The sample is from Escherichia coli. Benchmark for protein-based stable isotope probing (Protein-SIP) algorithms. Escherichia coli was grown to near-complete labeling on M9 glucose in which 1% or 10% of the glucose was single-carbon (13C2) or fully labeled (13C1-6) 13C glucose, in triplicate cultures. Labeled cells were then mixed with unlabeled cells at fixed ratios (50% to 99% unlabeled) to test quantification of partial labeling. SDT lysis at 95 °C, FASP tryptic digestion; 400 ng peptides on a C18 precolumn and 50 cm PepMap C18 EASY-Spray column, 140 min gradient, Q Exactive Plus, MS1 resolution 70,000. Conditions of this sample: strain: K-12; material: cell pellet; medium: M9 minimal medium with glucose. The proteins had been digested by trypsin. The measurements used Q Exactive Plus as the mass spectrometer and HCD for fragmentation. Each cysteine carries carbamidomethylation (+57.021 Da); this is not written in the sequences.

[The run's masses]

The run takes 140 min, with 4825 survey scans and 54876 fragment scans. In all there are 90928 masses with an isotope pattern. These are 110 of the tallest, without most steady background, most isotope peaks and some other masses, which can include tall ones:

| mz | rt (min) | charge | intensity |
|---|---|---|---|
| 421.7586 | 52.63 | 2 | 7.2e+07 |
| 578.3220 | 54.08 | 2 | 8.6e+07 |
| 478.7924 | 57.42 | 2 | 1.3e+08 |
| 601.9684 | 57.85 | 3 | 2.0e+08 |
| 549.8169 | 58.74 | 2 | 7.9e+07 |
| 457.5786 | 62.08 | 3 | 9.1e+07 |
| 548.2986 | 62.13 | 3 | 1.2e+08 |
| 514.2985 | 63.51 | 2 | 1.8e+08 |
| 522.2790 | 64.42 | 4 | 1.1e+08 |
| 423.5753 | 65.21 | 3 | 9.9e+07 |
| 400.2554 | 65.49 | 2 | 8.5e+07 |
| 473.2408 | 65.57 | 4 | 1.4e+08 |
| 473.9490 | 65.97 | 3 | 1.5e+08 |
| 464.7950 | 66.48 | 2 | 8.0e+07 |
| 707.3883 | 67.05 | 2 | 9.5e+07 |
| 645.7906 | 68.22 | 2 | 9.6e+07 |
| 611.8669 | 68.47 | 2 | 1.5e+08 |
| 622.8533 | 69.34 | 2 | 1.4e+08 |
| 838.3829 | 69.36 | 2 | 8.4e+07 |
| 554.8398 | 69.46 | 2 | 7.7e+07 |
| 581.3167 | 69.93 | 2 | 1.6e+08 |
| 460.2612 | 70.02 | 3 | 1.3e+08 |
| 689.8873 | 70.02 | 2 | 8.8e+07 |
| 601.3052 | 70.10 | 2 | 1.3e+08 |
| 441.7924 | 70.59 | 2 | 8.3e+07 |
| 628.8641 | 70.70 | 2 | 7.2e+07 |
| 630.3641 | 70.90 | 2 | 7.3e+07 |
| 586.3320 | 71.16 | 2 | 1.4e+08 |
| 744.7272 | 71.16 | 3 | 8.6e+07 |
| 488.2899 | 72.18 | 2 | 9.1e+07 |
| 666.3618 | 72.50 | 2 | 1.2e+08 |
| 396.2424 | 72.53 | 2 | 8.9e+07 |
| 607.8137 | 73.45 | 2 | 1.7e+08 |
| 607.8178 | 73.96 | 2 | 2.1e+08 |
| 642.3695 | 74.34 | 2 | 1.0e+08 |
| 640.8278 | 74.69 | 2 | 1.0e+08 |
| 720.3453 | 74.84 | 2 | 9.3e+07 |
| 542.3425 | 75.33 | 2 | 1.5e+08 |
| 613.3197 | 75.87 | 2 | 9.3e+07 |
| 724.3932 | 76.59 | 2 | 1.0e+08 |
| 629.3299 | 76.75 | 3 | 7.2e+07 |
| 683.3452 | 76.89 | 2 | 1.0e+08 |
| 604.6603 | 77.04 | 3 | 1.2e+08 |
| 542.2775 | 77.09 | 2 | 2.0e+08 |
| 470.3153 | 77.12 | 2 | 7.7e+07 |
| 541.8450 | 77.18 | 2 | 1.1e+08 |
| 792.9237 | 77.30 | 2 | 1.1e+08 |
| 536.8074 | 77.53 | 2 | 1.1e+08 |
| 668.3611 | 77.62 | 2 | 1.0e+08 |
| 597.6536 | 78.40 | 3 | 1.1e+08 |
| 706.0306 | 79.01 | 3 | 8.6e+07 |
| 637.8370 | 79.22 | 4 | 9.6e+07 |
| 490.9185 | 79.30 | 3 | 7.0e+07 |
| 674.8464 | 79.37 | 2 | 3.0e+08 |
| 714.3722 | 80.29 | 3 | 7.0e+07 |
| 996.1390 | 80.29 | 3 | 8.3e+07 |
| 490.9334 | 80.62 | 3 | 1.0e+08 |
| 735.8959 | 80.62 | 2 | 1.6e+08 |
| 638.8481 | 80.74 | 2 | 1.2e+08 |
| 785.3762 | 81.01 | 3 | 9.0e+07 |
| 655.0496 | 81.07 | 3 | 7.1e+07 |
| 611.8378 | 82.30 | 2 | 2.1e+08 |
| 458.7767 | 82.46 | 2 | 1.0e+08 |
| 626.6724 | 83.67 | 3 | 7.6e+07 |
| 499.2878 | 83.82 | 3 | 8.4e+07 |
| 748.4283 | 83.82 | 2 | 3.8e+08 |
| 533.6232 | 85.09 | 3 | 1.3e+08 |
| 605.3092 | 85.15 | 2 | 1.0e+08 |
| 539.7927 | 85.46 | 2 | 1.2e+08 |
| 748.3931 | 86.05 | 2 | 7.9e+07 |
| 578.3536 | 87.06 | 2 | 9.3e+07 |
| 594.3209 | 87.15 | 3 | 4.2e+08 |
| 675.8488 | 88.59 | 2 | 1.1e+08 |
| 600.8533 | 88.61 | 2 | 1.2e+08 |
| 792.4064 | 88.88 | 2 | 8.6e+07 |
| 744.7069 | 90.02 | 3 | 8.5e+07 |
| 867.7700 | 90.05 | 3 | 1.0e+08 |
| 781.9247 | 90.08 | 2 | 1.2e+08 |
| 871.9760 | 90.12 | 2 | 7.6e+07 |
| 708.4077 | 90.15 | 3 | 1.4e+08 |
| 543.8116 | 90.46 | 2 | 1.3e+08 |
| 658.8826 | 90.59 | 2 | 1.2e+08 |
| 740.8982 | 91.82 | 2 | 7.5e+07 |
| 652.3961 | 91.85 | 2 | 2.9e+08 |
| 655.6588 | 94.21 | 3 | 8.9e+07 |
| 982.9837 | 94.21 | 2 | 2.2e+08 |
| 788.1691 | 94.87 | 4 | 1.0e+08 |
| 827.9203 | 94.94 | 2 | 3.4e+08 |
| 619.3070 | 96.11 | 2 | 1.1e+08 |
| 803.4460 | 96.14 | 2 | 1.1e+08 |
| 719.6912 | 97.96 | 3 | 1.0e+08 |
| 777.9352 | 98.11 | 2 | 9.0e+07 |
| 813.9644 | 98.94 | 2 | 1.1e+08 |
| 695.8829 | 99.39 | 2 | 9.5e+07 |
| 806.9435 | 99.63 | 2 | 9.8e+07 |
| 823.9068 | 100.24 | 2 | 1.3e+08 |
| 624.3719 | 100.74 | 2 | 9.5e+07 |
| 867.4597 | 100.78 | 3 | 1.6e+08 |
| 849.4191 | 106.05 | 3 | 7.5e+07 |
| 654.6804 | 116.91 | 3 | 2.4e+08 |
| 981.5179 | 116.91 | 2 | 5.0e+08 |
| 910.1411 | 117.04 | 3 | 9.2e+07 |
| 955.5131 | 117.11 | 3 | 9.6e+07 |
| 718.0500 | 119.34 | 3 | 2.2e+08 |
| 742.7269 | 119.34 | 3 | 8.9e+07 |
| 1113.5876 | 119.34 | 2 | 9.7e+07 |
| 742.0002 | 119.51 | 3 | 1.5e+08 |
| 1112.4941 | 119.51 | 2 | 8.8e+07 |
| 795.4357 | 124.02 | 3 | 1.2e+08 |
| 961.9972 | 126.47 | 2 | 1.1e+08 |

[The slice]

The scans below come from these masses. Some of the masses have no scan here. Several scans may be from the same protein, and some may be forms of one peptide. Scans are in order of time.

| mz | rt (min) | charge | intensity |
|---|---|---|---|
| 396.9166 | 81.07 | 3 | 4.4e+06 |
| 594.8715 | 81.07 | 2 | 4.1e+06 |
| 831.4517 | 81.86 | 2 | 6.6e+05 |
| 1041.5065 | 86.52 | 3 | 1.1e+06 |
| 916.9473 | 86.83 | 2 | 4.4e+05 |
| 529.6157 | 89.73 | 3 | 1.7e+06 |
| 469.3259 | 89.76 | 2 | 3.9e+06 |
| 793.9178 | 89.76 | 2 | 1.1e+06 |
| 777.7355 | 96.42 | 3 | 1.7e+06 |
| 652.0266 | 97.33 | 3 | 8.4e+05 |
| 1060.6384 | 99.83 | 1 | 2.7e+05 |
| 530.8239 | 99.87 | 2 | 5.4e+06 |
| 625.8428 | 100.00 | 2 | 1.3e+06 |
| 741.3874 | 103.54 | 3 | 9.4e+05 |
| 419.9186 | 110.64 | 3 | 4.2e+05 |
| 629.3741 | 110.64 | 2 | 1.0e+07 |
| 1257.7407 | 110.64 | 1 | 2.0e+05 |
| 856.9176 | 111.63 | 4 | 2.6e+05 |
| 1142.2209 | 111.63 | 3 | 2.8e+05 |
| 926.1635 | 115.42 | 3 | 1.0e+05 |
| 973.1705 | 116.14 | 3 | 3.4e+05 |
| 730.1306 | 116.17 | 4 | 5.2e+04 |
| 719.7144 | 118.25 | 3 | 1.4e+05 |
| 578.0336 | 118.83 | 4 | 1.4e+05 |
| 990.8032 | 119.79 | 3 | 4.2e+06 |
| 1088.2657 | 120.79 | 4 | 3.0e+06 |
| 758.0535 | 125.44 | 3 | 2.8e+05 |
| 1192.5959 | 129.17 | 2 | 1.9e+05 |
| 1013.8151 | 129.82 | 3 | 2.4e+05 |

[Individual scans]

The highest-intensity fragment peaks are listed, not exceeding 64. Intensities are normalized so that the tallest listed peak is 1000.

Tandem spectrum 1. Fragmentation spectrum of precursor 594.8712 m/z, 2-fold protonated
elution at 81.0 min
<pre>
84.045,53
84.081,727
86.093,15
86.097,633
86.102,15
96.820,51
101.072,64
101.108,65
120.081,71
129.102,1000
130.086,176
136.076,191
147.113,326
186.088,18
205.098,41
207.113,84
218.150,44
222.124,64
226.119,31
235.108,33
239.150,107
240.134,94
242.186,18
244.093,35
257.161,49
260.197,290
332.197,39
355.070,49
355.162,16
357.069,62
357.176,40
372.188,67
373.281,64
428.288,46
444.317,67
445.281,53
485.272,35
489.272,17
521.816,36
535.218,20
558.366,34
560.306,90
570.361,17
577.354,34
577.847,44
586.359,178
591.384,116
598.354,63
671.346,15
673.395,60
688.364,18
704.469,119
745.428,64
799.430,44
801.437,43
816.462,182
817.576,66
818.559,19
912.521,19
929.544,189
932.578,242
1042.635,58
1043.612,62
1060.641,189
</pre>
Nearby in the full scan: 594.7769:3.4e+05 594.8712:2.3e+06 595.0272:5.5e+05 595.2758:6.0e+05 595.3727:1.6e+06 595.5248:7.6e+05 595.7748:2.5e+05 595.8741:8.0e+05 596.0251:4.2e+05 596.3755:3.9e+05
Interpreted peaks: 147.113 y1; 260.197 y2; 373.281 y3; 444.317 y4; 591.384 y5; 704.469 y6; 932.578 y8; 1060.641 y9; 257.161 b2; 372.188 b3; 485.272 b4; 598.354 b5; 745.428 b6; 816.462 b7; 929.544 b8; 1042.635 b9; 521.816 b9^2+; 129.102 y1-H2O; 130.086 y1-NH3; 242.186 y2-H2O; 1043.612 y9-NH3; 239.150 b2-H2O; 240.134 b2-NH3; 355.162 b3-NH3; 799.430 b7-NH3; 912.521 b8-NH3; 101.108 a1; 570.361 a5; 586.359 precursor-NH3^2+; 244.093 internal QD; 332.197 internal IFA; 357.176 internal QDI; 445.281 internal IIFA; 489.272 internal DIIF; 84.045 immonium Q-NH3; 84.081 immonium K-NH3; 86.097 immonium L/I; 101.072 immonium Q; 120.081 immonium F
Putative peptide: KQDIIFAILK (confidence 99%)
Protein: Transcription termination factor Rho (rho, P0AG32)

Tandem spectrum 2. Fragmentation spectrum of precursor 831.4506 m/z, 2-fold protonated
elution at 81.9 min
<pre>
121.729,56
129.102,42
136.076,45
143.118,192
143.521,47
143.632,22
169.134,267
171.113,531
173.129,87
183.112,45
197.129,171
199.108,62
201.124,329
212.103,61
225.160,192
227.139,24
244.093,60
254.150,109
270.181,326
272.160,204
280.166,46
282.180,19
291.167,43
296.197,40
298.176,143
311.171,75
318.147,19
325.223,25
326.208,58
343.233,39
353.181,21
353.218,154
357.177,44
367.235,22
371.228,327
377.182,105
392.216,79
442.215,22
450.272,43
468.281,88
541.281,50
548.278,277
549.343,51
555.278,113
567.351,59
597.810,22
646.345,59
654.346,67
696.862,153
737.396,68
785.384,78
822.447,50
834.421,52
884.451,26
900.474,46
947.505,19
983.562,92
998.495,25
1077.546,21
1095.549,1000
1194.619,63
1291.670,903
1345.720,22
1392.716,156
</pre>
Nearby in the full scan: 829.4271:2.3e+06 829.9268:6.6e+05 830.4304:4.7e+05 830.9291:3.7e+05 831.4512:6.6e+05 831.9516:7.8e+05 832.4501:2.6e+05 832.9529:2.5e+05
Interpreted peaks: 291.167 y3; 392.216 y4; 555.278 y5; 654.346 y6; 785.384 y7; 884.451 y8; 998.495 y9; 1095.549 y10; 548.278 y10^2+; 1194.619 y11; 597.810 y11^2+; 1291.670 y12; 646.345 y12^2+; 1392.716 y13; 696.862 y13^2+; 171.113 b2; 270.181 b3; 371.228 b4; 468.281 b5; 567.351 b6; 129.102 y1-H2O; 1077.546 y10-H2O; 737.396 y14-H2O^2+; 353.218 b4-H2O; 450.272 b5-H2O; 549.343 b6-H2O; 143.118 a2; 343.233 a4; 822.447 precursor-H2O^2+; 169.134 internal PV-CO; 173.129 internal VT-CO; 183.112 internal VT-H2O; 197.129 internal PV; 199.108 internal TP; 201.124 internal VT; 212.103 internal PN; 254.150 internal AVT-H2O; 272.160 internal AVT; 280.166 internal VTP-H2O; 298.176 internal VTP; 311.171 internal VPN; 541.281 internal PNVMV; 136.076 immonium Y
Putative peptide: VAVTPVPNVMVYTSGK (confidence 99%)
Protein: 4-alpha-glucanotransferase (malQ, P15977)

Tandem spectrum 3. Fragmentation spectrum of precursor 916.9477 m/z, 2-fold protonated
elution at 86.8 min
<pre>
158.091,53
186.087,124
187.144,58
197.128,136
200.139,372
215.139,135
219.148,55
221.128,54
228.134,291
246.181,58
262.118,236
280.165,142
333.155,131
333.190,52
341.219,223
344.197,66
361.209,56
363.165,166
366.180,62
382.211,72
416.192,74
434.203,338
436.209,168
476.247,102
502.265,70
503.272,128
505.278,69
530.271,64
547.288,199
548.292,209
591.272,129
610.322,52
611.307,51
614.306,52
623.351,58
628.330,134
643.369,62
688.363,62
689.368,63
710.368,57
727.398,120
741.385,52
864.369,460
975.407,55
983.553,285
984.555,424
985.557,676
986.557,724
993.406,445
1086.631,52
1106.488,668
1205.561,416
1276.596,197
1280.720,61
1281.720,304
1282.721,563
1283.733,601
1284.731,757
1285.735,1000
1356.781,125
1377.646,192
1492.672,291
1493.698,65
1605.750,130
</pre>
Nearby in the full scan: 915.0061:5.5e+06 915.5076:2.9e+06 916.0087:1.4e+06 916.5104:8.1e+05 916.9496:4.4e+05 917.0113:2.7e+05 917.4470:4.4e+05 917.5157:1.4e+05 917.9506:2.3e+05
Interpreted peaks: 333.190 y3; 591.272 y5; 864.369 y8; 993.406 y9; 1106.488 y10; 1205.561 y11; 1276.596 y12; 1377.646 y13; 1492.672 y14; 1605.750 y15; 228.134 b2; 341.219 b3; 628.330 b6; 727.398 b7; 158.091 y1-NH3; 975.407 y9-H2O; 610.322 b6-H2O; 611.307 b6-NH3; 710.368 b7-NH3; 200.139 a2
Putative peptide: NLLDTAVLEGTDEESAR (confidence 99%)
Protein: Magnesium-transporting ATPase, P-type 1 (mgtA, P0ABB9)

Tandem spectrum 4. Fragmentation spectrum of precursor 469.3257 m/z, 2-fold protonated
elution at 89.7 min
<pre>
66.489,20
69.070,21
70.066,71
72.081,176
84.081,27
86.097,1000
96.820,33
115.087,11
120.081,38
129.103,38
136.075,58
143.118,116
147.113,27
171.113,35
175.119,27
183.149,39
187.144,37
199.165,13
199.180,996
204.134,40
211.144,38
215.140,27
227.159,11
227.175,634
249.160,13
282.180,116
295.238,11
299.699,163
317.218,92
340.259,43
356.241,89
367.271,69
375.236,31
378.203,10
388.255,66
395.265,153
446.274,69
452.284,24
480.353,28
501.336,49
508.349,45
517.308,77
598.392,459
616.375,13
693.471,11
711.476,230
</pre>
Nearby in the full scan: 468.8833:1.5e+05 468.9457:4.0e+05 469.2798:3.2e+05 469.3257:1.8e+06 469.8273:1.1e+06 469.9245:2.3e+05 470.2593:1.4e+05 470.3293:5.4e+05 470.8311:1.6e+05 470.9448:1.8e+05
Interpreted peaks: 147.113 y1; 204.134 y2; 317.218 y3; 388.255 y4; 501.336 y5; 598.392 y6; 299.699 y6^2+; 711.476 y7; 356.241 y7^2+; 227.175 b2; 340.259 b3; 129.103 y1-H2O; 199.180 a2; 183.149 internal LP-CO; 211.144 internal LP; 282.180 internal PLA; 395.265 internal LPLA; 452.284 internal PLAIG; 70.066 immonium P; 84.081 immonium K-NH3; 86.097 immonium L/I
Putative peptide: LILPLAIGK (confidence 99%)
Protein: 3-dehydroquinate synthase (aroB, Q8X824)
Further peaks fit a co-eluting peptide: AVTLYLGAVAATVR (3+), giving 171.113 b2; 175.119 y1; 375.236 y3; 446.274 y4; 517.308 y5; 616.375 y6

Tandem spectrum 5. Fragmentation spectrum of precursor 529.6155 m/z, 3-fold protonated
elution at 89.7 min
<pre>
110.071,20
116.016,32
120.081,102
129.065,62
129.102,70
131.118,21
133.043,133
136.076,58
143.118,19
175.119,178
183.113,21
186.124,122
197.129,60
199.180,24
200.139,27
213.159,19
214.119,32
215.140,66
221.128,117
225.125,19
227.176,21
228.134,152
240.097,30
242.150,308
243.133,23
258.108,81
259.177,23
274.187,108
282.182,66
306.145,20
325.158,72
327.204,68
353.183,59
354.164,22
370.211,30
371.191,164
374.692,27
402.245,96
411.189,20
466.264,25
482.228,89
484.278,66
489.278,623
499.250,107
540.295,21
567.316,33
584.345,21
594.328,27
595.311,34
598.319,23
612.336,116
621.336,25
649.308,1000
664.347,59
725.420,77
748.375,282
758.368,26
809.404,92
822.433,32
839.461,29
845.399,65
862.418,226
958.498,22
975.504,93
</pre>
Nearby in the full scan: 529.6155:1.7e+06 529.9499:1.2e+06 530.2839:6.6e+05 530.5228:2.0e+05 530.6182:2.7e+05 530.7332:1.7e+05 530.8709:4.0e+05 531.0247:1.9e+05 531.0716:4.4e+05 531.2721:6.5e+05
Interpreted peaks: 175.119 y1; 274.187 y2; 402.245 y3; 489.278 y4; 649.308 y5; 325.158 y5^2+; 748.375 y6; 374.692 y6^2+; 862.418 y7; 975.504 y8; 129.065 b2; 242.150 b3; 370.211 b4; 499.250 b5; 612.336 b6; 725.420 b7; 839.461 b8; 845.399 y7-NH3; 664.347 y11-H2O^2+; 353.183 b4-NH3; 482.228 b5-NH3; 594.328 b6-H2O; 595.311 b6-NH3; 822.433 b8-NH3; 186.124 internal NV-CO; 199.180 internal IL-CO; 200.139 internal LN-CO; 214.119 internal NV; 215.140 internal EI-CO; 225.125 internal EI-H2O; 227.176 internal IL; 228.134 internal LN; 240.097 internal QE-H2O; 243.133 internal EI; 258.108 internal QE; 327.204 internal LNV; 371.191 internal LQE; 484.278 internal LQEI; 133.043 immonium C(cam)
Putative peptide: GALQEILNVCSQVR (confidence 99%)
Protein: Magnesium-transporting ATPase, P-type 1 (mgtA, P0ABB9)

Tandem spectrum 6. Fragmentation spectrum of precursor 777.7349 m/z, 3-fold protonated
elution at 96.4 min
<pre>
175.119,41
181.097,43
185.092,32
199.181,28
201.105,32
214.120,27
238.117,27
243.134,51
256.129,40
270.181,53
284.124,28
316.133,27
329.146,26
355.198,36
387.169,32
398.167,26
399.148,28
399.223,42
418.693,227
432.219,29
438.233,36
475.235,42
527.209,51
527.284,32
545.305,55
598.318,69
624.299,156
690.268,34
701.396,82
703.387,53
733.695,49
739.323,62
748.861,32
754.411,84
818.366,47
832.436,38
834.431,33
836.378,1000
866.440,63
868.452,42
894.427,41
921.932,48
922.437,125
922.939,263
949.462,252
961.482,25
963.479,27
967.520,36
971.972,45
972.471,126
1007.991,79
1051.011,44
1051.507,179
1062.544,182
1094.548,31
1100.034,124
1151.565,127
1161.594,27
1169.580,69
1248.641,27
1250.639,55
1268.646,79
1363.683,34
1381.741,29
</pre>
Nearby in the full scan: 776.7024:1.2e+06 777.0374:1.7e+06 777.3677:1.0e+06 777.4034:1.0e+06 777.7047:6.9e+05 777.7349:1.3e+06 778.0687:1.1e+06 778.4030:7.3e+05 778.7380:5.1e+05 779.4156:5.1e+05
Interpreted peaks: 438.233 y3; 624.299 y5; 739.323 y6; 836.378 y7; 418.693 y7^2+; 949.462 y8; 475.235 y8^2+; 1062.544 y9; 1248.641 y11; 1363.683 y12; 270.181 b3; 399.223 b4; 527.284 b5; 598.318 b6; 754.411 b8; 868.452 b9; 967.520 b10; 1169.580 b12; 1268.646 b13; 1381.741 b14; 818.366 y7-H2O; 1151.565 b12-H2O; 1250.639 b13-H2O; 214.120 internal VN; 243.134 internal LE; 329.146 internal EQA; 399.148 internal PDGE; 527.209 internal PDGEQ; 690.268 internal PDGEQY
Putative peptide: GVLEQAGVNVDSVILPDGEQYK with an M+1 precursor (confidence 99%)
Protein: 3-dehydroquinate synthase (aroB, Q8X824)

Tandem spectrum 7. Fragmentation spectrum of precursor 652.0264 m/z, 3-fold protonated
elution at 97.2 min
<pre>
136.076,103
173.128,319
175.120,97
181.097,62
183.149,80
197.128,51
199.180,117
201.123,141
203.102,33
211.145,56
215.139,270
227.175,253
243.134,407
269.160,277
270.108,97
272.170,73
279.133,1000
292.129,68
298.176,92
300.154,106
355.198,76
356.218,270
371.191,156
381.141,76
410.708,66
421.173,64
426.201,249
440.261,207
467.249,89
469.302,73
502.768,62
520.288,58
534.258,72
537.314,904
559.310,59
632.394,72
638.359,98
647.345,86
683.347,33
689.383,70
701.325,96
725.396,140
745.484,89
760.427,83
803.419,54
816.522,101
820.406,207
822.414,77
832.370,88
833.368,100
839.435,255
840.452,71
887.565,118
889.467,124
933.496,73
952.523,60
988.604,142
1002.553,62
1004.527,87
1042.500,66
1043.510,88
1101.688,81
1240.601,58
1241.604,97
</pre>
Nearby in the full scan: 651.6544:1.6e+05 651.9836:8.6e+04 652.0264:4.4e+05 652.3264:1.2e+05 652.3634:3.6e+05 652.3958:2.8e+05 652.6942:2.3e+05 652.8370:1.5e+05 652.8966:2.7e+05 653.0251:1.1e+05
Interpreted peaks: 175.120 y1; 272.170 y2; 440.261 y4; 537.314 y5; 269.160 y5^2+; 638.359 y6; 725.396 y7; 839.435 y8; 952.523 y9; 243.134 b2; 356.218 b3; 469.302 b4; 760.427 b6; 889.467 b7; 1002.553 b8; 520.288 y5-NH3; 822.414 y8-NH3; 215.139 a2; 199.180 internal II-CO; 227.175 internal II; 292.129 internal YQ; 371.191 internal QEL; 421.173 internal YQE; 534.258 internal IYQE; 136.076 immonium Y
Putative peptide: LEIIYQELINSTPPAPR (confidence 99%)
Protein: Cell division protein ZapE (zapE, P64613)
Further peaks fit a co-eluting peptide: TTLTAAITTVLAK (2+), giving 203.102 b2; 559.310 b6; 632.394 y6; 745.484 y7; 816.522 y8; 988.604 y10; 1101.688 y11

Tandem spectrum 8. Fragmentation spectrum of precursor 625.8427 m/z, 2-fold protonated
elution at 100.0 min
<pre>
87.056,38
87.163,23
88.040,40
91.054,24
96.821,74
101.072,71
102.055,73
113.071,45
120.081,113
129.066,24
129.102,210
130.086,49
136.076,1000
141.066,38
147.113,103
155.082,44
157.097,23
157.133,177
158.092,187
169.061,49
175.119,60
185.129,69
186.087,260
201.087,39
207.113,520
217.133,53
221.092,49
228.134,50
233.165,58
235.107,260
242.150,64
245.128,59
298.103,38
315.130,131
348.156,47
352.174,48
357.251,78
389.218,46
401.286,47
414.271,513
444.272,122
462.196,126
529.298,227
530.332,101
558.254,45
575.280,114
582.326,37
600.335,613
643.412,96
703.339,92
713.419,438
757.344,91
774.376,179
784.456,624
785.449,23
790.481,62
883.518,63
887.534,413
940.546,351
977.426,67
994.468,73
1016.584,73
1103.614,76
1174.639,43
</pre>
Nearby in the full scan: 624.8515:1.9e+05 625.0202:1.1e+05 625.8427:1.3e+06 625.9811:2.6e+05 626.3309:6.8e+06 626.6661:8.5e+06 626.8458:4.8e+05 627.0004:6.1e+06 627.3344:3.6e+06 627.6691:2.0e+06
Interpreted peaks: 175.119 y1; 401.286 y3; 530.332 y4; 643.412 y5; 790.481 y6; 887.534 y7; 444.272 y7^2+; 1016.584 y8; 235.107 b2; 158.092 y1-NH3; 703.339 b6-H2O; 207.113 a2; 102.055 immonium E; 120.081 immonium F; 136.076 immonium Y
Putative peptide: AYEPFIELLR (confidence 99%)
Protein: 4-alpha-glucanotransferase (malQ, P15977)
Further peaks fit a co-eluting peptide: NAEFLQAYGVAIADGPLK (3+), giving 147.113 y1; 186.087 b2; 315.130 b3; 357.251 y3; 414.271 y4; 462.196 b4; 529.298 y5; 575.280 b5; 600.335 y6; 713.419 y7; 774.376 b7; 784.456 y8; 883.518 y9; 940.546 y10; 994.468 b9; 1103.614 y11; 1174.639 y12

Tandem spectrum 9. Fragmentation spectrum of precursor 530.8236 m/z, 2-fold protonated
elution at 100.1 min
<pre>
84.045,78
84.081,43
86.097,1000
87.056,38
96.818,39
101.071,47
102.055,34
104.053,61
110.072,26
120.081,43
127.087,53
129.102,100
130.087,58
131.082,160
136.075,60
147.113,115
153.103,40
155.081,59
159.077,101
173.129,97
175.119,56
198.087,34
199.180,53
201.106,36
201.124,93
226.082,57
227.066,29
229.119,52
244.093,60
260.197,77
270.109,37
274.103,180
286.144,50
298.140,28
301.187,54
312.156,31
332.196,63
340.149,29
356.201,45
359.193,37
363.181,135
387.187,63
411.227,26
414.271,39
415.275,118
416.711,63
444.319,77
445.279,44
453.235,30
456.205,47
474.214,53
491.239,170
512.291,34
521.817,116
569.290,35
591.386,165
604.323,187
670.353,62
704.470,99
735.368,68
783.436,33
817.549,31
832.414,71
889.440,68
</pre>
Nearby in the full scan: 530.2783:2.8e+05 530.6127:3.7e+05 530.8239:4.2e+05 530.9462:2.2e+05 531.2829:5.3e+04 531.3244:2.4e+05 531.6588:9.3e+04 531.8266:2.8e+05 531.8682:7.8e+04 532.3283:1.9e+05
Compared with scan 1, the neutral mass is about 128.10 Da lighter. Recurring here: that scan's y1, y2, y4, y5 and y6. Moved by the same mass: scan 1's b3 to 244.093 (b2 here).
Interpreted peaks: 147.113 y1; 260.197 y2; 444.319 y4; 591.386 y5; 704.470 y6; 817.549 y7; 244.093 b2; 129.102 y1-H2O; 130.087 y1-NH3; 226.082 b2-H2O; 227.066 b2-NH3; 340.149 b3-NH3; 453.235 b4-NH3; 670.353 b6-H2O; 783.436 b7-H2O; 101.071 a1; 521.817 precursor-H2O^2+; 201.124 internal DI-CO; 229.119 internal DI; 332.196 internal IFA; 445.279 internal IIFA; 84.045 immonium Q-NH3; 84.081 immonium K-NH3; 86.097 immonium L/I; 120.081 immonium F
Putative peptide: QDIIFAILK (confidence 99%)
Protein: Transcription termination factor Rho (rho, P0AG32)
Further peaks fit a co-eluting peptide: SADLISIGPMLQGMR (3+), giving 159.077 b2; 175.119 y1; 274.103 b3; 363.181 y3; 387.187 b4; 491.239 y4; 604.323 y5; 735.368 y6; 832.414 y7; 889.440 y8

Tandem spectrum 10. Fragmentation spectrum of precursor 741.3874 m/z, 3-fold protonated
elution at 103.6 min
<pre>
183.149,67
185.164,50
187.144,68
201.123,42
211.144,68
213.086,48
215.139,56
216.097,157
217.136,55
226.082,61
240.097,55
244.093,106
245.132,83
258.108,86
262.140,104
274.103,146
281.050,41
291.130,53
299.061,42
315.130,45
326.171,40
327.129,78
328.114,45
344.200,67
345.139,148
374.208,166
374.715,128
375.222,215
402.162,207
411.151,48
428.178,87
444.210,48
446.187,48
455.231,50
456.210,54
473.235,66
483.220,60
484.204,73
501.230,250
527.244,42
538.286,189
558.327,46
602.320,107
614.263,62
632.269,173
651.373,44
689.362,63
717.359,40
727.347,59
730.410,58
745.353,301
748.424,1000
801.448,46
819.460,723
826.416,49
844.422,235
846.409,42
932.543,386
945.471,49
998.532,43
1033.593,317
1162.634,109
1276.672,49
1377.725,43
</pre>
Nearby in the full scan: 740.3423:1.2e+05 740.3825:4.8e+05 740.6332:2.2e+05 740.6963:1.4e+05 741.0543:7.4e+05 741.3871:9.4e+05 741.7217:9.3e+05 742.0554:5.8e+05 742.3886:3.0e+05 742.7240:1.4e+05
Interpreted peaks: 262.140 y2; 375.222 y3; 538.286 y4; 651.373 y5; 748.424 y6; 374.715 y6^2+; 819.460 y7; 932.543 y8; 1033.593 y9; 1162.634 y10; 1276.672 y11; 1377.725 y12; 689.362 y12^2+; 274.103 b3; 402.162 b4; 501.230 b5; 632.269 b6; 745.353 b7; 844.422 b8; 945.471 b9; 730.410 y6-H2O; 801.448 y7-H2O; 483.220 b5-H2O; 484.204 b5-NH3; 614.263 b6-H2O; 727.347 b7-H2O; 826.416 b8-H2O; 473.235 a5; 717.359 a7; 183.149 internal PL-CO; 187.144 internal TL-CO; 201.123 internal VT; 211.144 internal PL; 215.139 internal TL; 216.097 internal TN; 217.136 internal ML-CO; 226.082 internal NE-H2O; 240.097 internal EQ-H2O; 244.093 internal NE; 245.132 internal ML; 258.108 internal EQ; 315.130 internal GEQ; 327.129 internal TNE-H2O; 344.200 internal VML; 345.139 internal TNE; 374.208 internal PLY; 444.210 internal VTNE; 446.187 internal TNET; 602.320 internal PLYLD
Putative peptide: SGEQVMLVTNETLAPLYLDK with an M+1 precursor (confidence 99%)
Protein: 3-dehydroquinate synthase (aroB, Q8X824)

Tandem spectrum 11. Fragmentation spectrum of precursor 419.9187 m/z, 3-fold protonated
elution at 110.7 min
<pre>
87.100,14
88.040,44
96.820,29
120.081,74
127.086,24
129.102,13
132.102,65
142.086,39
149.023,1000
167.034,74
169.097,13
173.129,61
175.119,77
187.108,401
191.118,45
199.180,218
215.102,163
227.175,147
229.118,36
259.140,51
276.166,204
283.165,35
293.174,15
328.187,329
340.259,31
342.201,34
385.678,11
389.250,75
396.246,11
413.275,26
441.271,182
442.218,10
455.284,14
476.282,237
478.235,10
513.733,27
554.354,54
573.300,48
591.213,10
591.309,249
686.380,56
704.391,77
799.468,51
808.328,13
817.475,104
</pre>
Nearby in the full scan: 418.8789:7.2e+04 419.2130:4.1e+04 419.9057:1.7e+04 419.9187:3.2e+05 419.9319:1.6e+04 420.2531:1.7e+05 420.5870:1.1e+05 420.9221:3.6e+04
Interpreted peaks: 175.119 y1; 276.166 y2; 389.250 y3; 476.282 y4; 591.309 y5; 704.391 y6; 817.475 y7; 215.102 b2; 328.187 b3; 441.271 b4; 554.354 b5; 259.140 y2-NH3; 573.300 y5-H2O; 686.380 y6-H2O; 799.468 y7-H2O; 88.040 a1; 187.108 a2; 413.275 a4; 199.180 internal II-CO; 227.175 internal II; 229.118 internal LD; 340.259 internal IIL; 342.201 internal LLD; 455.284 internal ILLD
Putative peptide: DVIILLDSITR (confidence 99%)
Protein: Transcription termination factor Rho (rho, P0AG32)

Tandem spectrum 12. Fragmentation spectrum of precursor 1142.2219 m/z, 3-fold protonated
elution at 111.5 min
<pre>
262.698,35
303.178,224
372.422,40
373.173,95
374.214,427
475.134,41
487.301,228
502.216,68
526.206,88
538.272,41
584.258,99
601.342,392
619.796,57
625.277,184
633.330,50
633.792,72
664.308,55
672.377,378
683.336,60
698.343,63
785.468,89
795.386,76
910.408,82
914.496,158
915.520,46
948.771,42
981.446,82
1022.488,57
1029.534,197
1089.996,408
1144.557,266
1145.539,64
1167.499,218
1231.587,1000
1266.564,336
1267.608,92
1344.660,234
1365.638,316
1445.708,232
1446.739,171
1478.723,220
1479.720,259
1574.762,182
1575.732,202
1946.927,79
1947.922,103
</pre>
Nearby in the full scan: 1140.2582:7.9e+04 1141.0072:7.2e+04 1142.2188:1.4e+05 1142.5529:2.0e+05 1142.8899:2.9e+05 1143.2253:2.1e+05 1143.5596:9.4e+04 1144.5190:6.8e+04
Interpreted peaks: 303.178 y2; 374.214 y3; 487.301 y4; 601.342 y5; 672.377 y6; 785.468 y7; 914.496 y8; 1029.534 y9; 1144.557 y10; 1231.587 y11; 1344.660 y12; 1445.708 y13; 1574.762 y14; 1946.927 y18; 526.206 b4; 625.277 b5; 795.386 b7; 910.408 b8; 981.446 b9; 1167.499 b11; 584.258 b11^2+; 1266.564 b12; 633.792 b12^2+; 1365.638 b13; 683.336 b13^2+; 1478.723 b14; 373.173 internal IGSD; 1479.720 b14 M+1; 1947.922 y18 M+1
Putative peptide: VCHEVGLDAGEVVIGSDIETLSDDELANLAQR (confidence 99%)
Protein: Magnesium-transporting ATPase, P-type 1 (mgtA, P0ABB9)

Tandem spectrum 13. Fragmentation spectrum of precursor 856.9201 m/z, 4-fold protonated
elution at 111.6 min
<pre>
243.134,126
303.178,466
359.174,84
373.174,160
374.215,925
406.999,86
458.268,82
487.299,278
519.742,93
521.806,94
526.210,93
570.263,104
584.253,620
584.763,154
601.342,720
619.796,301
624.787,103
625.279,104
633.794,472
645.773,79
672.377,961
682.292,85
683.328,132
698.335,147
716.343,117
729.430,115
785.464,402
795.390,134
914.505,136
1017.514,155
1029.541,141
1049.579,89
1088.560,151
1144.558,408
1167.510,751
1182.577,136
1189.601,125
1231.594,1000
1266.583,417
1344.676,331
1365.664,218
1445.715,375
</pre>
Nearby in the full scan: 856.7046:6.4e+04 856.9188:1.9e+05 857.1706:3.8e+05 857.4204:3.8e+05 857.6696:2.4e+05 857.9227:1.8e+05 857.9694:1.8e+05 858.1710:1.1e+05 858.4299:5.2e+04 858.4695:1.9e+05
The same neutral mass as scan 12, at another charge and at about the same time. The peaks in common include that scan's y6, y7, y8, y9, y10, y11, y12 and y13.
Interpreted peaks: 303.178 y2; 374.215 y3; 487.299 y4; 601.342 y5; 672.377 y6; 785.464 y7; 914.505 y8; 1029.541 y9; 1144.558 y10; 1231.594 y11; 1344.676 y12; 1445.715 y13; 526.210 b4; 625.279 b5; 682.292 b6; 795.390 b7; 519.742 b10^2+; 1167.510 b11; 584.253 b11^2+; 1266.583 b12; 633.794 b12^2+; 1365.664 b13; 683.328 b13^2+; 624.787 b12-H2O^2+; 243.134 internal IE; 373.174 internal IGSD
Putative peptide: VCHEVGLDAGEVVIGSDIETLSDDELANLAQR (confidence 99%)
Protein: Magnesium-transporting ATPase, P-type 1 (mgtA, P0ABB9)

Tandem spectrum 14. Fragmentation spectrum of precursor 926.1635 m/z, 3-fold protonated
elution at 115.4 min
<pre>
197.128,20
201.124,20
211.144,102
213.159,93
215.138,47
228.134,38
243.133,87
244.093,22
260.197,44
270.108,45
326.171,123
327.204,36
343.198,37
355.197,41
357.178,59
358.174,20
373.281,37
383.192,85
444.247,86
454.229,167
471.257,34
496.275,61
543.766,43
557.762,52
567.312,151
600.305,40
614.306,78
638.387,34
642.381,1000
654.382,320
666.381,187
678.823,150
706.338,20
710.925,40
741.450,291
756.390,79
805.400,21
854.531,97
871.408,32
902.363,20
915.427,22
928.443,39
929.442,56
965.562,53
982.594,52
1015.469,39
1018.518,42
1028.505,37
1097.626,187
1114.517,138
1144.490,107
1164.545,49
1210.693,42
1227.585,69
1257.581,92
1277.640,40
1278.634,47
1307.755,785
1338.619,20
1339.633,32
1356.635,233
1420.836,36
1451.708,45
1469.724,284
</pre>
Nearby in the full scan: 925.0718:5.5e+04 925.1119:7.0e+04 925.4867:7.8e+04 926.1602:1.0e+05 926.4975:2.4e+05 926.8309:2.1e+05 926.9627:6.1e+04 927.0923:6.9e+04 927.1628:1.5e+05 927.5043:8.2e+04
Interpreted peaks: 260.197 y2; 373.281 y3; 642.381 y6; 741.450 y7; 854.531 y8; 982.594 y9; 1097.626 y10; 1210.693 y11; 1307.755 y12; 654.382 y12^2+; 1420.836 y13; 710.925 y13^2+; 213.159 b2; 327.204 b3; 756.390 b7; 871.408 b8; 928.443 b9; 1114.517 b10; 557.762 b10^2+; 1227.585 b11; 614.306 b11^2+; 1356.635 b12; 678.823 b12^2+; 1469.724 b13; 1018.518 b18^2+; 965.562 y9-NH3; 1338.619 b12-H2O; 1451.708 b13-H2O; 197.128 internal VP; 211.144 internal IP; 215.138 internal LE-CO; 228.134 internal IN; 243.133 internal LE; 244.093 internal DQ; 270.108 internal PGD; 326.171 internal PID; 357.178 internal IDQ; 358.174 internal NDK; 383.192 internal PGDI; 454.229 internal PIDQ; 471.257 internal INDK; 496.275 internal PGDII; 567.312 internal PIDQL; 666.381 internal PIDQLV; 1339.633 b12-H2O M+1
Putative peptide: VINDKGEN[Deamidated]GWLEIPIDQLVPGDIIK (confidence 98%)
Protein: Magnesium-transporting ATPase, P-type 1 (mgtA, P0ABB9)

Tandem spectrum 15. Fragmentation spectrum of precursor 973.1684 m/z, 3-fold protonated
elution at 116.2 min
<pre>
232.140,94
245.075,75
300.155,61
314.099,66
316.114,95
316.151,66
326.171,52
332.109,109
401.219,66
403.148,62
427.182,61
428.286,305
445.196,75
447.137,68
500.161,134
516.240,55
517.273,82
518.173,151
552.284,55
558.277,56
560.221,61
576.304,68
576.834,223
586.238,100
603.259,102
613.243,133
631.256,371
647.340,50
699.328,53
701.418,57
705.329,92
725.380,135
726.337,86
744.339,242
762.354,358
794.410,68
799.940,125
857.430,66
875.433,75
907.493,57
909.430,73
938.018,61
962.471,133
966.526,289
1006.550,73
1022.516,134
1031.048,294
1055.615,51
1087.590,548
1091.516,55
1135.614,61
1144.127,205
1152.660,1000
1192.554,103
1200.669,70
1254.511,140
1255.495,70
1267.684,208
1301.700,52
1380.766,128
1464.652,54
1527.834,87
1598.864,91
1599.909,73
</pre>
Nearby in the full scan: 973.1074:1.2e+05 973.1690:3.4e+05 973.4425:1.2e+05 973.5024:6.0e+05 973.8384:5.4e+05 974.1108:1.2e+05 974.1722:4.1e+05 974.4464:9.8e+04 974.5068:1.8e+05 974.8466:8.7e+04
Interpreted peaks: 428.286 y4; 701.418 y7; 1055.615 y10; 1152.660 y11; 576.834 y11^2+; 1267.684 y12; 1380.766 y13; 1527.834 y14; 1598.864 y15; 799.940 y15^2+; 938.018 y17^2+; 966.526 y18^2+; 1031.048 y19^2+; 1087.590 y20^2+; 1144.127 y21^2+; 1200.669 y22^2+; 1301.700 y24^2+; 316.114 b3; 403.148 b4; 518.173 b5; 631.256 b6; 744.339 b7; 857.430 b8; 500.161 b5-H2O; 613.243 b6-H2O; 726.337 b7-H2O; 603.259 a6; 245.075 internal DE; 300.155 internal LEG; 314.099 internal DES-H2O; 316.151 internal SDL; 326.171 internal LDP; 332.109 internal DES; 447.137 internal DESD
Putative peptide: ADESDLILEGYIAFLDPPKETTAPALK (confidence 90%)
Protein: Magnesium-transporting ATPase, P-type 1 (mgtA, P0ABB9)

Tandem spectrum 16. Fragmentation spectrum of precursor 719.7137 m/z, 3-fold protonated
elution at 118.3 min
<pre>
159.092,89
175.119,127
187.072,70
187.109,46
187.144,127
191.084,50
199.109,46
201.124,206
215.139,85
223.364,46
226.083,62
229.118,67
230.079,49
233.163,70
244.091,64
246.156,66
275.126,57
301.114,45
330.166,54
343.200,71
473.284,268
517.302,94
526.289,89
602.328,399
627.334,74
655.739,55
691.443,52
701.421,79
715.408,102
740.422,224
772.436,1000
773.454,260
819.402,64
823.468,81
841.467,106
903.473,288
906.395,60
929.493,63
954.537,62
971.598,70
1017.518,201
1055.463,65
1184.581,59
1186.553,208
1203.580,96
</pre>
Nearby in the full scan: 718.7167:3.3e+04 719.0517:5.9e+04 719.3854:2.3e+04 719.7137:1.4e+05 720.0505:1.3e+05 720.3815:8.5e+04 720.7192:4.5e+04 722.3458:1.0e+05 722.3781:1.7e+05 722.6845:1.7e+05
Interpreted peaks: 175.119 y1; 246.156 y2; 473.284 y4; 602.328 y5; 715.408 y6; 772.436 y7; 903.473 y8; 1017.518 y9; 1203.580 y11; 199.109 b2; 627.334 b6; 740.422 b7; 841.467 b8; 1186.553 y11-NH3; 823.468 b8-H2O; 187.072 internal GE; 187.109 internal VS; 187.144 internal IT-CO; 215.139 internal IT; 226.083 internal EN-H2O; 244.091 internal EN; 301.114 internal GEN; 330.166 internal SEL; 526.289 internal PVSEL
Putative peptide: TPVSELITLGENMGLENLAR (confidence 99%)
Protein: Transcription termination factor Rho (rho, P0AG32)

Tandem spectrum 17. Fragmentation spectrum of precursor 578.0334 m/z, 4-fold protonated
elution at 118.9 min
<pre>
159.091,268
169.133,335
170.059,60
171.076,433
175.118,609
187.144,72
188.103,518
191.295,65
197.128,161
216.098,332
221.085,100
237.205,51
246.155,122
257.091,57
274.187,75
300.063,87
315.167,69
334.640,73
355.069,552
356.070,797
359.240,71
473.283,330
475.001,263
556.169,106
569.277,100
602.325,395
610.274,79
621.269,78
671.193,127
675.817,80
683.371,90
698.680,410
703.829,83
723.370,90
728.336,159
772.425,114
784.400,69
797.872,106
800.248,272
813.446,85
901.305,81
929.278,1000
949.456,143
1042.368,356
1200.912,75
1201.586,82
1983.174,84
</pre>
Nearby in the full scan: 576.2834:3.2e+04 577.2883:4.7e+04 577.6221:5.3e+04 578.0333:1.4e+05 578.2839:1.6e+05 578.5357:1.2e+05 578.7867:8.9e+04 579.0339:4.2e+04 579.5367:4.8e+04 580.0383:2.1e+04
Relative to scan 16, the neutral mass is about 151.99 Da heavier. Shared peaks include scan 16's y1, y2, y4, y5 and y7.
Interpreted peaks: 175.118 y1; 246.155 y2; 359.240 y3; 473.283 y4; 602.325 y5; 772.425 y7; 621.269 y11^2+; 728.336 y13^2+; 949.456 y17^2+; 216.098 b2; 610.274 b6-H2O; 723.370 b7-H2O; 188.103 a2
Putative peptide: NTPVSELITLGENMGLENLAR plus a calcium ion in place of two protons (+37.947 Da), site not determined (confidence 90%)
Protein: Transcription termination factor Rho (rho, P0AG32)

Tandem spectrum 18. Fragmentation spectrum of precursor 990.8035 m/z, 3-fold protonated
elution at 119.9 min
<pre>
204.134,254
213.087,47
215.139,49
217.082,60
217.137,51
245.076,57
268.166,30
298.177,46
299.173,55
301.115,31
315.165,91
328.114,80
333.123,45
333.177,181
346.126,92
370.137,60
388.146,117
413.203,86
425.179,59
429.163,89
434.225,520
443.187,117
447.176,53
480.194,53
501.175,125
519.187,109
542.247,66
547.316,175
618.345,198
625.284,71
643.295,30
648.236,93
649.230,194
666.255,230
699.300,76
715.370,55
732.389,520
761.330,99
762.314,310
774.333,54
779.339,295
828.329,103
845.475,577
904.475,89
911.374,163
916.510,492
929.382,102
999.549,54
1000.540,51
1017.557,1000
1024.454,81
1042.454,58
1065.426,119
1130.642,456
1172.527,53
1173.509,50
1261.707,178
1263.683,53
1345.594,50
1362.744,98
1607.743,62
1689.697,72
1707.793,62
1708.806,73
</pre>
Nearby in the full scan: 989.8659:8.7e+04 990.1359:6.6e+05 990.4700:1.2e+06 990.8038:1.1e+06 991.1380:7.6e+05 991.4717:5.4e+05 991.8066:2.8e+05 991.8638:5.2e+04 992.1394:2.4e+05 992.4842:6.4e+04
Interpreted peaks: 204.134 y2; 333.177 y3; 434.225 y4; 618.345 y6; 732.389 y7; 845.475 y8; 916.510 y9; 1017.557 y10; 1130.642 y11; 301.115 b3; 388.146 b4; 519.187 b5; 666.255 b6; 779.339 b7; 1065.426 b10; 315.165 y3-H2O; 999.549 y10-H2O; 1000.540 y10-NH3; 370.137 b4-H2O; 501.175 b5-H2O; 649.230 b6-NH3; 761.330 b7-H2O; 762.314 b7-NH3; 1689.697 b16-H2O; 213.087 internal DP; 215.139 internal IT; 217.082 internal TD; 245.076 internal DE; 298.177 internal PVT; 299.173 internal ALN; 328.114 internal TDE-H2O; 333.123 internal NSM; 346.126 internal TDE; 413.203 internal DPVT; 447.176 internal TDET; 480.194 internal NSMF; 542.247 internal PVTDE; 643.295 internal PVTDET
Putative peptide: ADNSMFIGNDPVTDETMITALNALTEGK with an M+2 precursor (confidence 99%)
Protein: Biopolymer transport protein ExbD (exbD, P0ABV4)

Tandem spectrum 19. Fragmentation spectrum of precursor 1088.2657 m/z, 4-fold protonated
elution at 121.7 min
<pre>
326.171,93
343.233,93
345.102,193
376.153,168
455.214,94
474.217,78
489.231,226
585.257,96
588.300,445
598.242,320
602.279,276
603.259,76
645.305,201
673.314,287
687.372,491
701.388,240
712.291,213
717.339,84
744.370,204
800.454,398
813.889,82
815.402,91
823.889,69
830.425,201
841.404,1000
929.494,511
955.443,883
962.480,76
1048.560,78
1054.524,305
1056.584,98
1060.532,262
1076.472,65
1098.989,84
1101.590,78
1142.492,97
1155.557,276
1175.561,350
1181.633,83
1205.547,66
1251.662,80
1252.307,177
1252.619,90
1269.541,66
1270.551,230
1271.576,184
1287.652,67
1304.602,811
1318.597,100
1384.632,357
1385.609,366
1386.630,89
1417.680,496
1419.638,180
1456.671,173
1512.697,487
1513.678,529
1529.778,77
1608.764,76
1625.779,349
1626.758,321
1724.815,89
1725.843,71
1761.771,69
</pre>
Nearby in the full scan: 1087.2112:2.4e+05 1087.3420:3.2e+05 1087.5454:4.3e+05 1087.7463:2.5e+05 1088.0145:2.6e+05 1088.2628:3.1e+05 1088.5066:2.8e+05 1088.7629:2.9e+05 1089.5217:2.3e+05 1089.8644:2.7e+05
Interpreted peaks: none
Putative peptide: no peptide assigned

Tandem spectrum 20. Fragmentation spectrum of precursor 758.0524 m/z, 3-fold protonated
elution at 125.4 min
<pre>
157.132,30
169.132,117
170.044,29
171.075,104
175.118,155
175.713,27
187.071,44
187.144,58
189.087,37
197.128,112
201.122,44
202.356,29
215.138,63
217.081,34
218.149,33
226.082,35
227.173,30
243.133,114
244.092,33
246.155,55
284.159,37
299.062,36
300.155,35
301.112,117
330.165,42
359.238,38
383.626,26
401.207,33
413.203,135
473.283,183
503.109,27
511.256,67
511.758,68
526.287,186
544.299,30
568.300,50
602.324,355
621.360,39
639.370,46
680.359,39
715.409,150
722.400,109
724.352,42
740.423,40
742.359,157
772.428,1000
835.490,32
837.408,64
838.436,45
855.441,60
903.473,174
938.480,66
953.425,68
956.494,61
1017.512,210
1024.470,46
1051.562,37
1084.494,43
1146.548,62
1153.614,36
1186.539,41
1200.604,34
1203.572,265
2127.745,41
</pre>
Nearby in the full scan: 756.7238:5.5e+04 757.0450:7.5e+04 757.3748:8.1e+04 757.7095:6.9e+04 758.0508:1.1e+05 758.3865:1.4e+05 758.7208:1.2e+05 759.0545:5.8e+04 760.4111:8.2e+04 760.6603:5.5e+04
Relative to scan 17, this peptide measures about 36.97 Da lighter. Shared peaks include scan 17's y1, y2, y3, y4, y5 and y7.
Interpreted peaks: 175.118 y1; 246.155 y2; 359.238 y3; 473.283 y4; 602.324 y5; 715.409 y6; 772.428 y7; 903.473 y8; 1017.512 y9; 1146.548 y10; 1203.572 y11; 217.081 b2; 413.203 b4; 742.359 b7; 855.441 b8; 956.494 b9; 1186.539 y11-NH3; 724.352 b7-H2O; 938.480 b9-H2O; 1051.562 b10-H2O; 189.087 a2; 169.132 internal PV-CO; 187.071 internal GE; 187.144 internal IT-CO; 197.128 internal PV; 215.138 internal IT; 226.082 internal EN-H2O; 227.173 internal LI; 243.133 internal EL; 244.092 internal EN; 284.159 internal PVS; 300.155 internal LGE; 301.112 internal GEN; 330.165 internal SEL; 526.287 internal PVSEL; 639.370 internal PVSELI
Putative peptide: N[Deamidated]TPVSELITLGENMGLENLAR (confidence 99%)
Protein: Transcription termination factor Rho (rho, P0AG32)

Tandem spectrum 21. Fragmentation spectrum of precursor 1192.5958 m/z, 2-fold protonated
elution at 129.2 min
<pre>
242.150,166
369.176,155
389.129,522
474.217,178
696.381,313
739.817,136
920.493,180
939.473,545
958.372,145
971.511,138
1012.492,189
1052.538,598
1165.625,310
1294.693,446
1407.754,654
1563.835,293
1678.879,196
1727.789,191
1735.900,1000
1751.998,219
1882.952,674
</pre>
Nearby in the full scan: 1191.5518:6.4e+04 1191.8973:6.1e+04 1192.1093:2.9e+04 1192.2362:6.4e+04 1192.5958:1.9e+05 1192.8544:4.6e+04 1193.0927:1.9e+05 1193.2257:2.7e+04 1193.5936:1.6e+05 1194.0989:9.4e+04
Interpreted peaks: 696.381 y6; 939.473 y8; 1052.538 y9; 1165.625 y10; 1294.693 y11; 1407.754 y12; 1563.835 y14; 1678.879 y15; 1735.900 y16; 1882.952 y17; 389.129 b4; 1727.789 b17-H2O; 242.150 internal LQ
Putative peptide: SGEDIFGDGVLEILQDGFGFLR (confidence 99%)
Protein: Transcription termination factor Rho (rho, P0AG32)

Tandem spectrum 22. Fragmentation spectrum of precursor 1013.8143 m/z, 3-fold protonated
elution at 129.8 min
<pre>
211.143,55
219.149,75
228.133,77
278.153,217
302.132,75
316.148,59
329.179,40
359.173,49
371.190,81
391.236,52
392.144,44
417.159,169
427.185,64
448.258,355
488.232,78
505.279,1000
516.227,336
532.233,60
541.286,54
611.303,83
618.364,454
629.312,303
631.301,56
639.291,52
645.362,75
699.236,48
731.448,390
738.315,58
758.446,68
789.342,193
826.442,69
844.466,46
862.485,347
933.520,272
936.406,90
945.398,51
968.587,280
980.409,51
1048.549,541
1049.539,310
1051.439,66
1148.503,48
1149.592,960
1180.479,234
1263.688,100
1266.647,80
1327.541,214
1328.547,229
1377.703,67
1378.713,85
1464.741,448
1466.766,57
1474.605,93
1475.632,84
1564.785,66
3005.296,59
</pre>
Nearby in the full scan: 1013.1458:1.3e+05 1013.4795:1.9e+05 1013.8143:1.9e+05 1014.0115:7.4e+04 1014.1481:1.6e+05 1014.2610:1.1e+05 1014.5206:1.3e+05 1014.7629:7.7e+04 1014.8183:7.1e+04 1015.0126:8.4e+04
Interpreted peaks: 278.153 y2; 391.236 y3; 448.258 y4; 505.279 y5; 618.364 y6; 731.448 y7; 862.485 y8; 933.520 y9; 1048.549 y10; 1149.592 y11; 1377.703 y13; 1464.741 y14; 302.132 b3; 417.159 b4; 516.227 b5; 629.312 b6; 789.342 b7; 936.406 b8; 1051.439 b9; 1180.479 b10; 1327.541 b11; 1474.605 b12; 611.303 b6-H2O; 488.232 a5; 228.133 internal LGG; 316.148 internal TDV; 359.173 internal GGLM; 392.144 internal FDE; 1328.547 b11 M+1; 1378.713 y13 M+1
Putative peptide: AETDVLCFDEFFVSDITDAMLLGGLMK with an M+2 precursor (confidence 99%)
Protein: Cell division protein ZapE (zapE, P64613)

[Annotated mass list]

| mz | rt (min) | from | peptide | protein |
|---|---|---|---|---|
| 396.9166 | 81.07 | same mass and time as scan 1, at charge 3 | KQDIIFAILK | rho |
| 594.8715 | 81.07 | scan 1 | KQDIIFAILK | rho |
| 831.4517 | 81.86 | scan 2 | VAVTPVPNVMVYTSGK | malQ |
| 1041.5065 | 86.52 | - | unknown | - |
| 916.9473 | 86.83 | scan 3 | NLLDTAVLEGTDEESAR | mgtA |
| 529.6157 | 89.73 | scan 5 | GALQEILNVCSQVR | mgtA |
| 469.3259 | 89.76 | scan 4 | LILPLAIGK | aroB |
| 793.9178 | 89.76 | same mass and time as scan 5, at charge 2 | GALQEILNVCSQVR | mgtA |
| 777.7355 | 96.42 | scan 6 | GVLEQAGVNVDSVILPDGEQYK with an M+1 precursor | aroB |
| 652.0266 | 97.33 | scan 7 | LEIIYQELINSTPPAPR | zapE |
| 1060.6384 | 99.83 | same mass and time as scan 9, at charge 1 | QDIIFAILK | rho |
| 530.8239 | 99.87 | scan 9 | QDIIFAILK | rho |
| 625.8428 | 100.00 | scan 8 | AYEPFIELLR | malQ |
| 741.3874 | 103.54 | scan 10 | SGEQVMLVTNETLAPLYLDK with an M+1 precursor | aroB |
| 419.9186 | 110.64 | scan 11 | DVIILLDSITR | rho |
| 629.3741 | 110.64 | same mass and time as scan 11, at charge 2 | DVIILLDSITR | rho |
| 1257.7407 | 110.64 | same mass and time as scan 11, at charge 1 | DVIILLDSITR | rho |
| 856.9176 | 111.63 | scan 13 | VCHEVGLDAGEVVIGSDIETLSDDELANLAQR | mgtA |
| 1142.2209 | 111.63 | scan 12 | VCHEVGLDAGEVVIGSDIETLSDDELANLAQR | mgtA |
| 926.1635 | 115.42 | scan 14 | VINDKGEN[Deamidated]GWLEIPIDQLVPGDIIK | mgtA |
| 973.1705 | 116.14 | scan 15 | ADESDLILEGYIAFLDPPKETTAPALK | mgtA |
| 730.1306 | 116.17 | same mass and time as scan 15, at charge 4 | ADESDLILEGYIAFLDPPKETTAPALK | mgtA |
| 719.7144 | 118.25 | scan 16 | TPVSELITLGENMGLENLAR | rho |
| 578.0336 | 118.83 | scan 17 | NTPVSELITLGENMGLENLAR with a calcium ion in place of two protons (+37.947 Da) (unlocalised) | rho |
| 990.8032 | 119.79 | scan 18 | ADNSMFIGNDPVTDETMITALNALTEGK with an M+2 precursor | exbD |
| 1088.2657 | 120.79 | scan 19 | unknown | - |
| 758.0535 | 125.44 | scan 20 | N[Deamidated]TPVSELITLGENMGLENLAR | rho |
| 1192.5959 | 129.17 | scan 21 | SGEDIFGDGVLEILQDGFGFLR | rho |
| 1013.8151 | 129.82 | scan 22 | AETDVLCFDEFFVSDITDAMLLGGLMK with an M+2 precursor | zapE |

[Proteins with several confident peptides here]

- Scans 1, 9, 11, 16, 17, 20 and 21: 6 peptides of Transcription termination factor Rho (rho, P0AG32). These scans cover residues 8-28, 31-40, 45-66 and 259-269 of its 419 residues.
- Scans 2 and 8: 2 peptides of 4-alpha-glucanotransferase (malQ, P15977). These scans cover residues 49-64 and 427-436 of its 694 residues.
- Scans 3, 5, 12, 13, 14 and 15: 5 peptides of Magnesium-transporting ATPase, P-type 1 (mgtA, P0ABB9). These scans cover residues 162-186, 415-431, 469-482, 530-556 and 579-610 of its 898 residues.
- Scans 4, 6 and 10: 3 peptides of 3-dehydroquinate synthase (aroB, Q8X824). These scans cover residues 33-52, 55-76 and 332-340 of its 362 residues.
- Scans 7 and 22: 2 peptides of Cell division protein ZapE (zapE, P64613). These scans cover residues 32-48 and 135-161 of its 375 residues.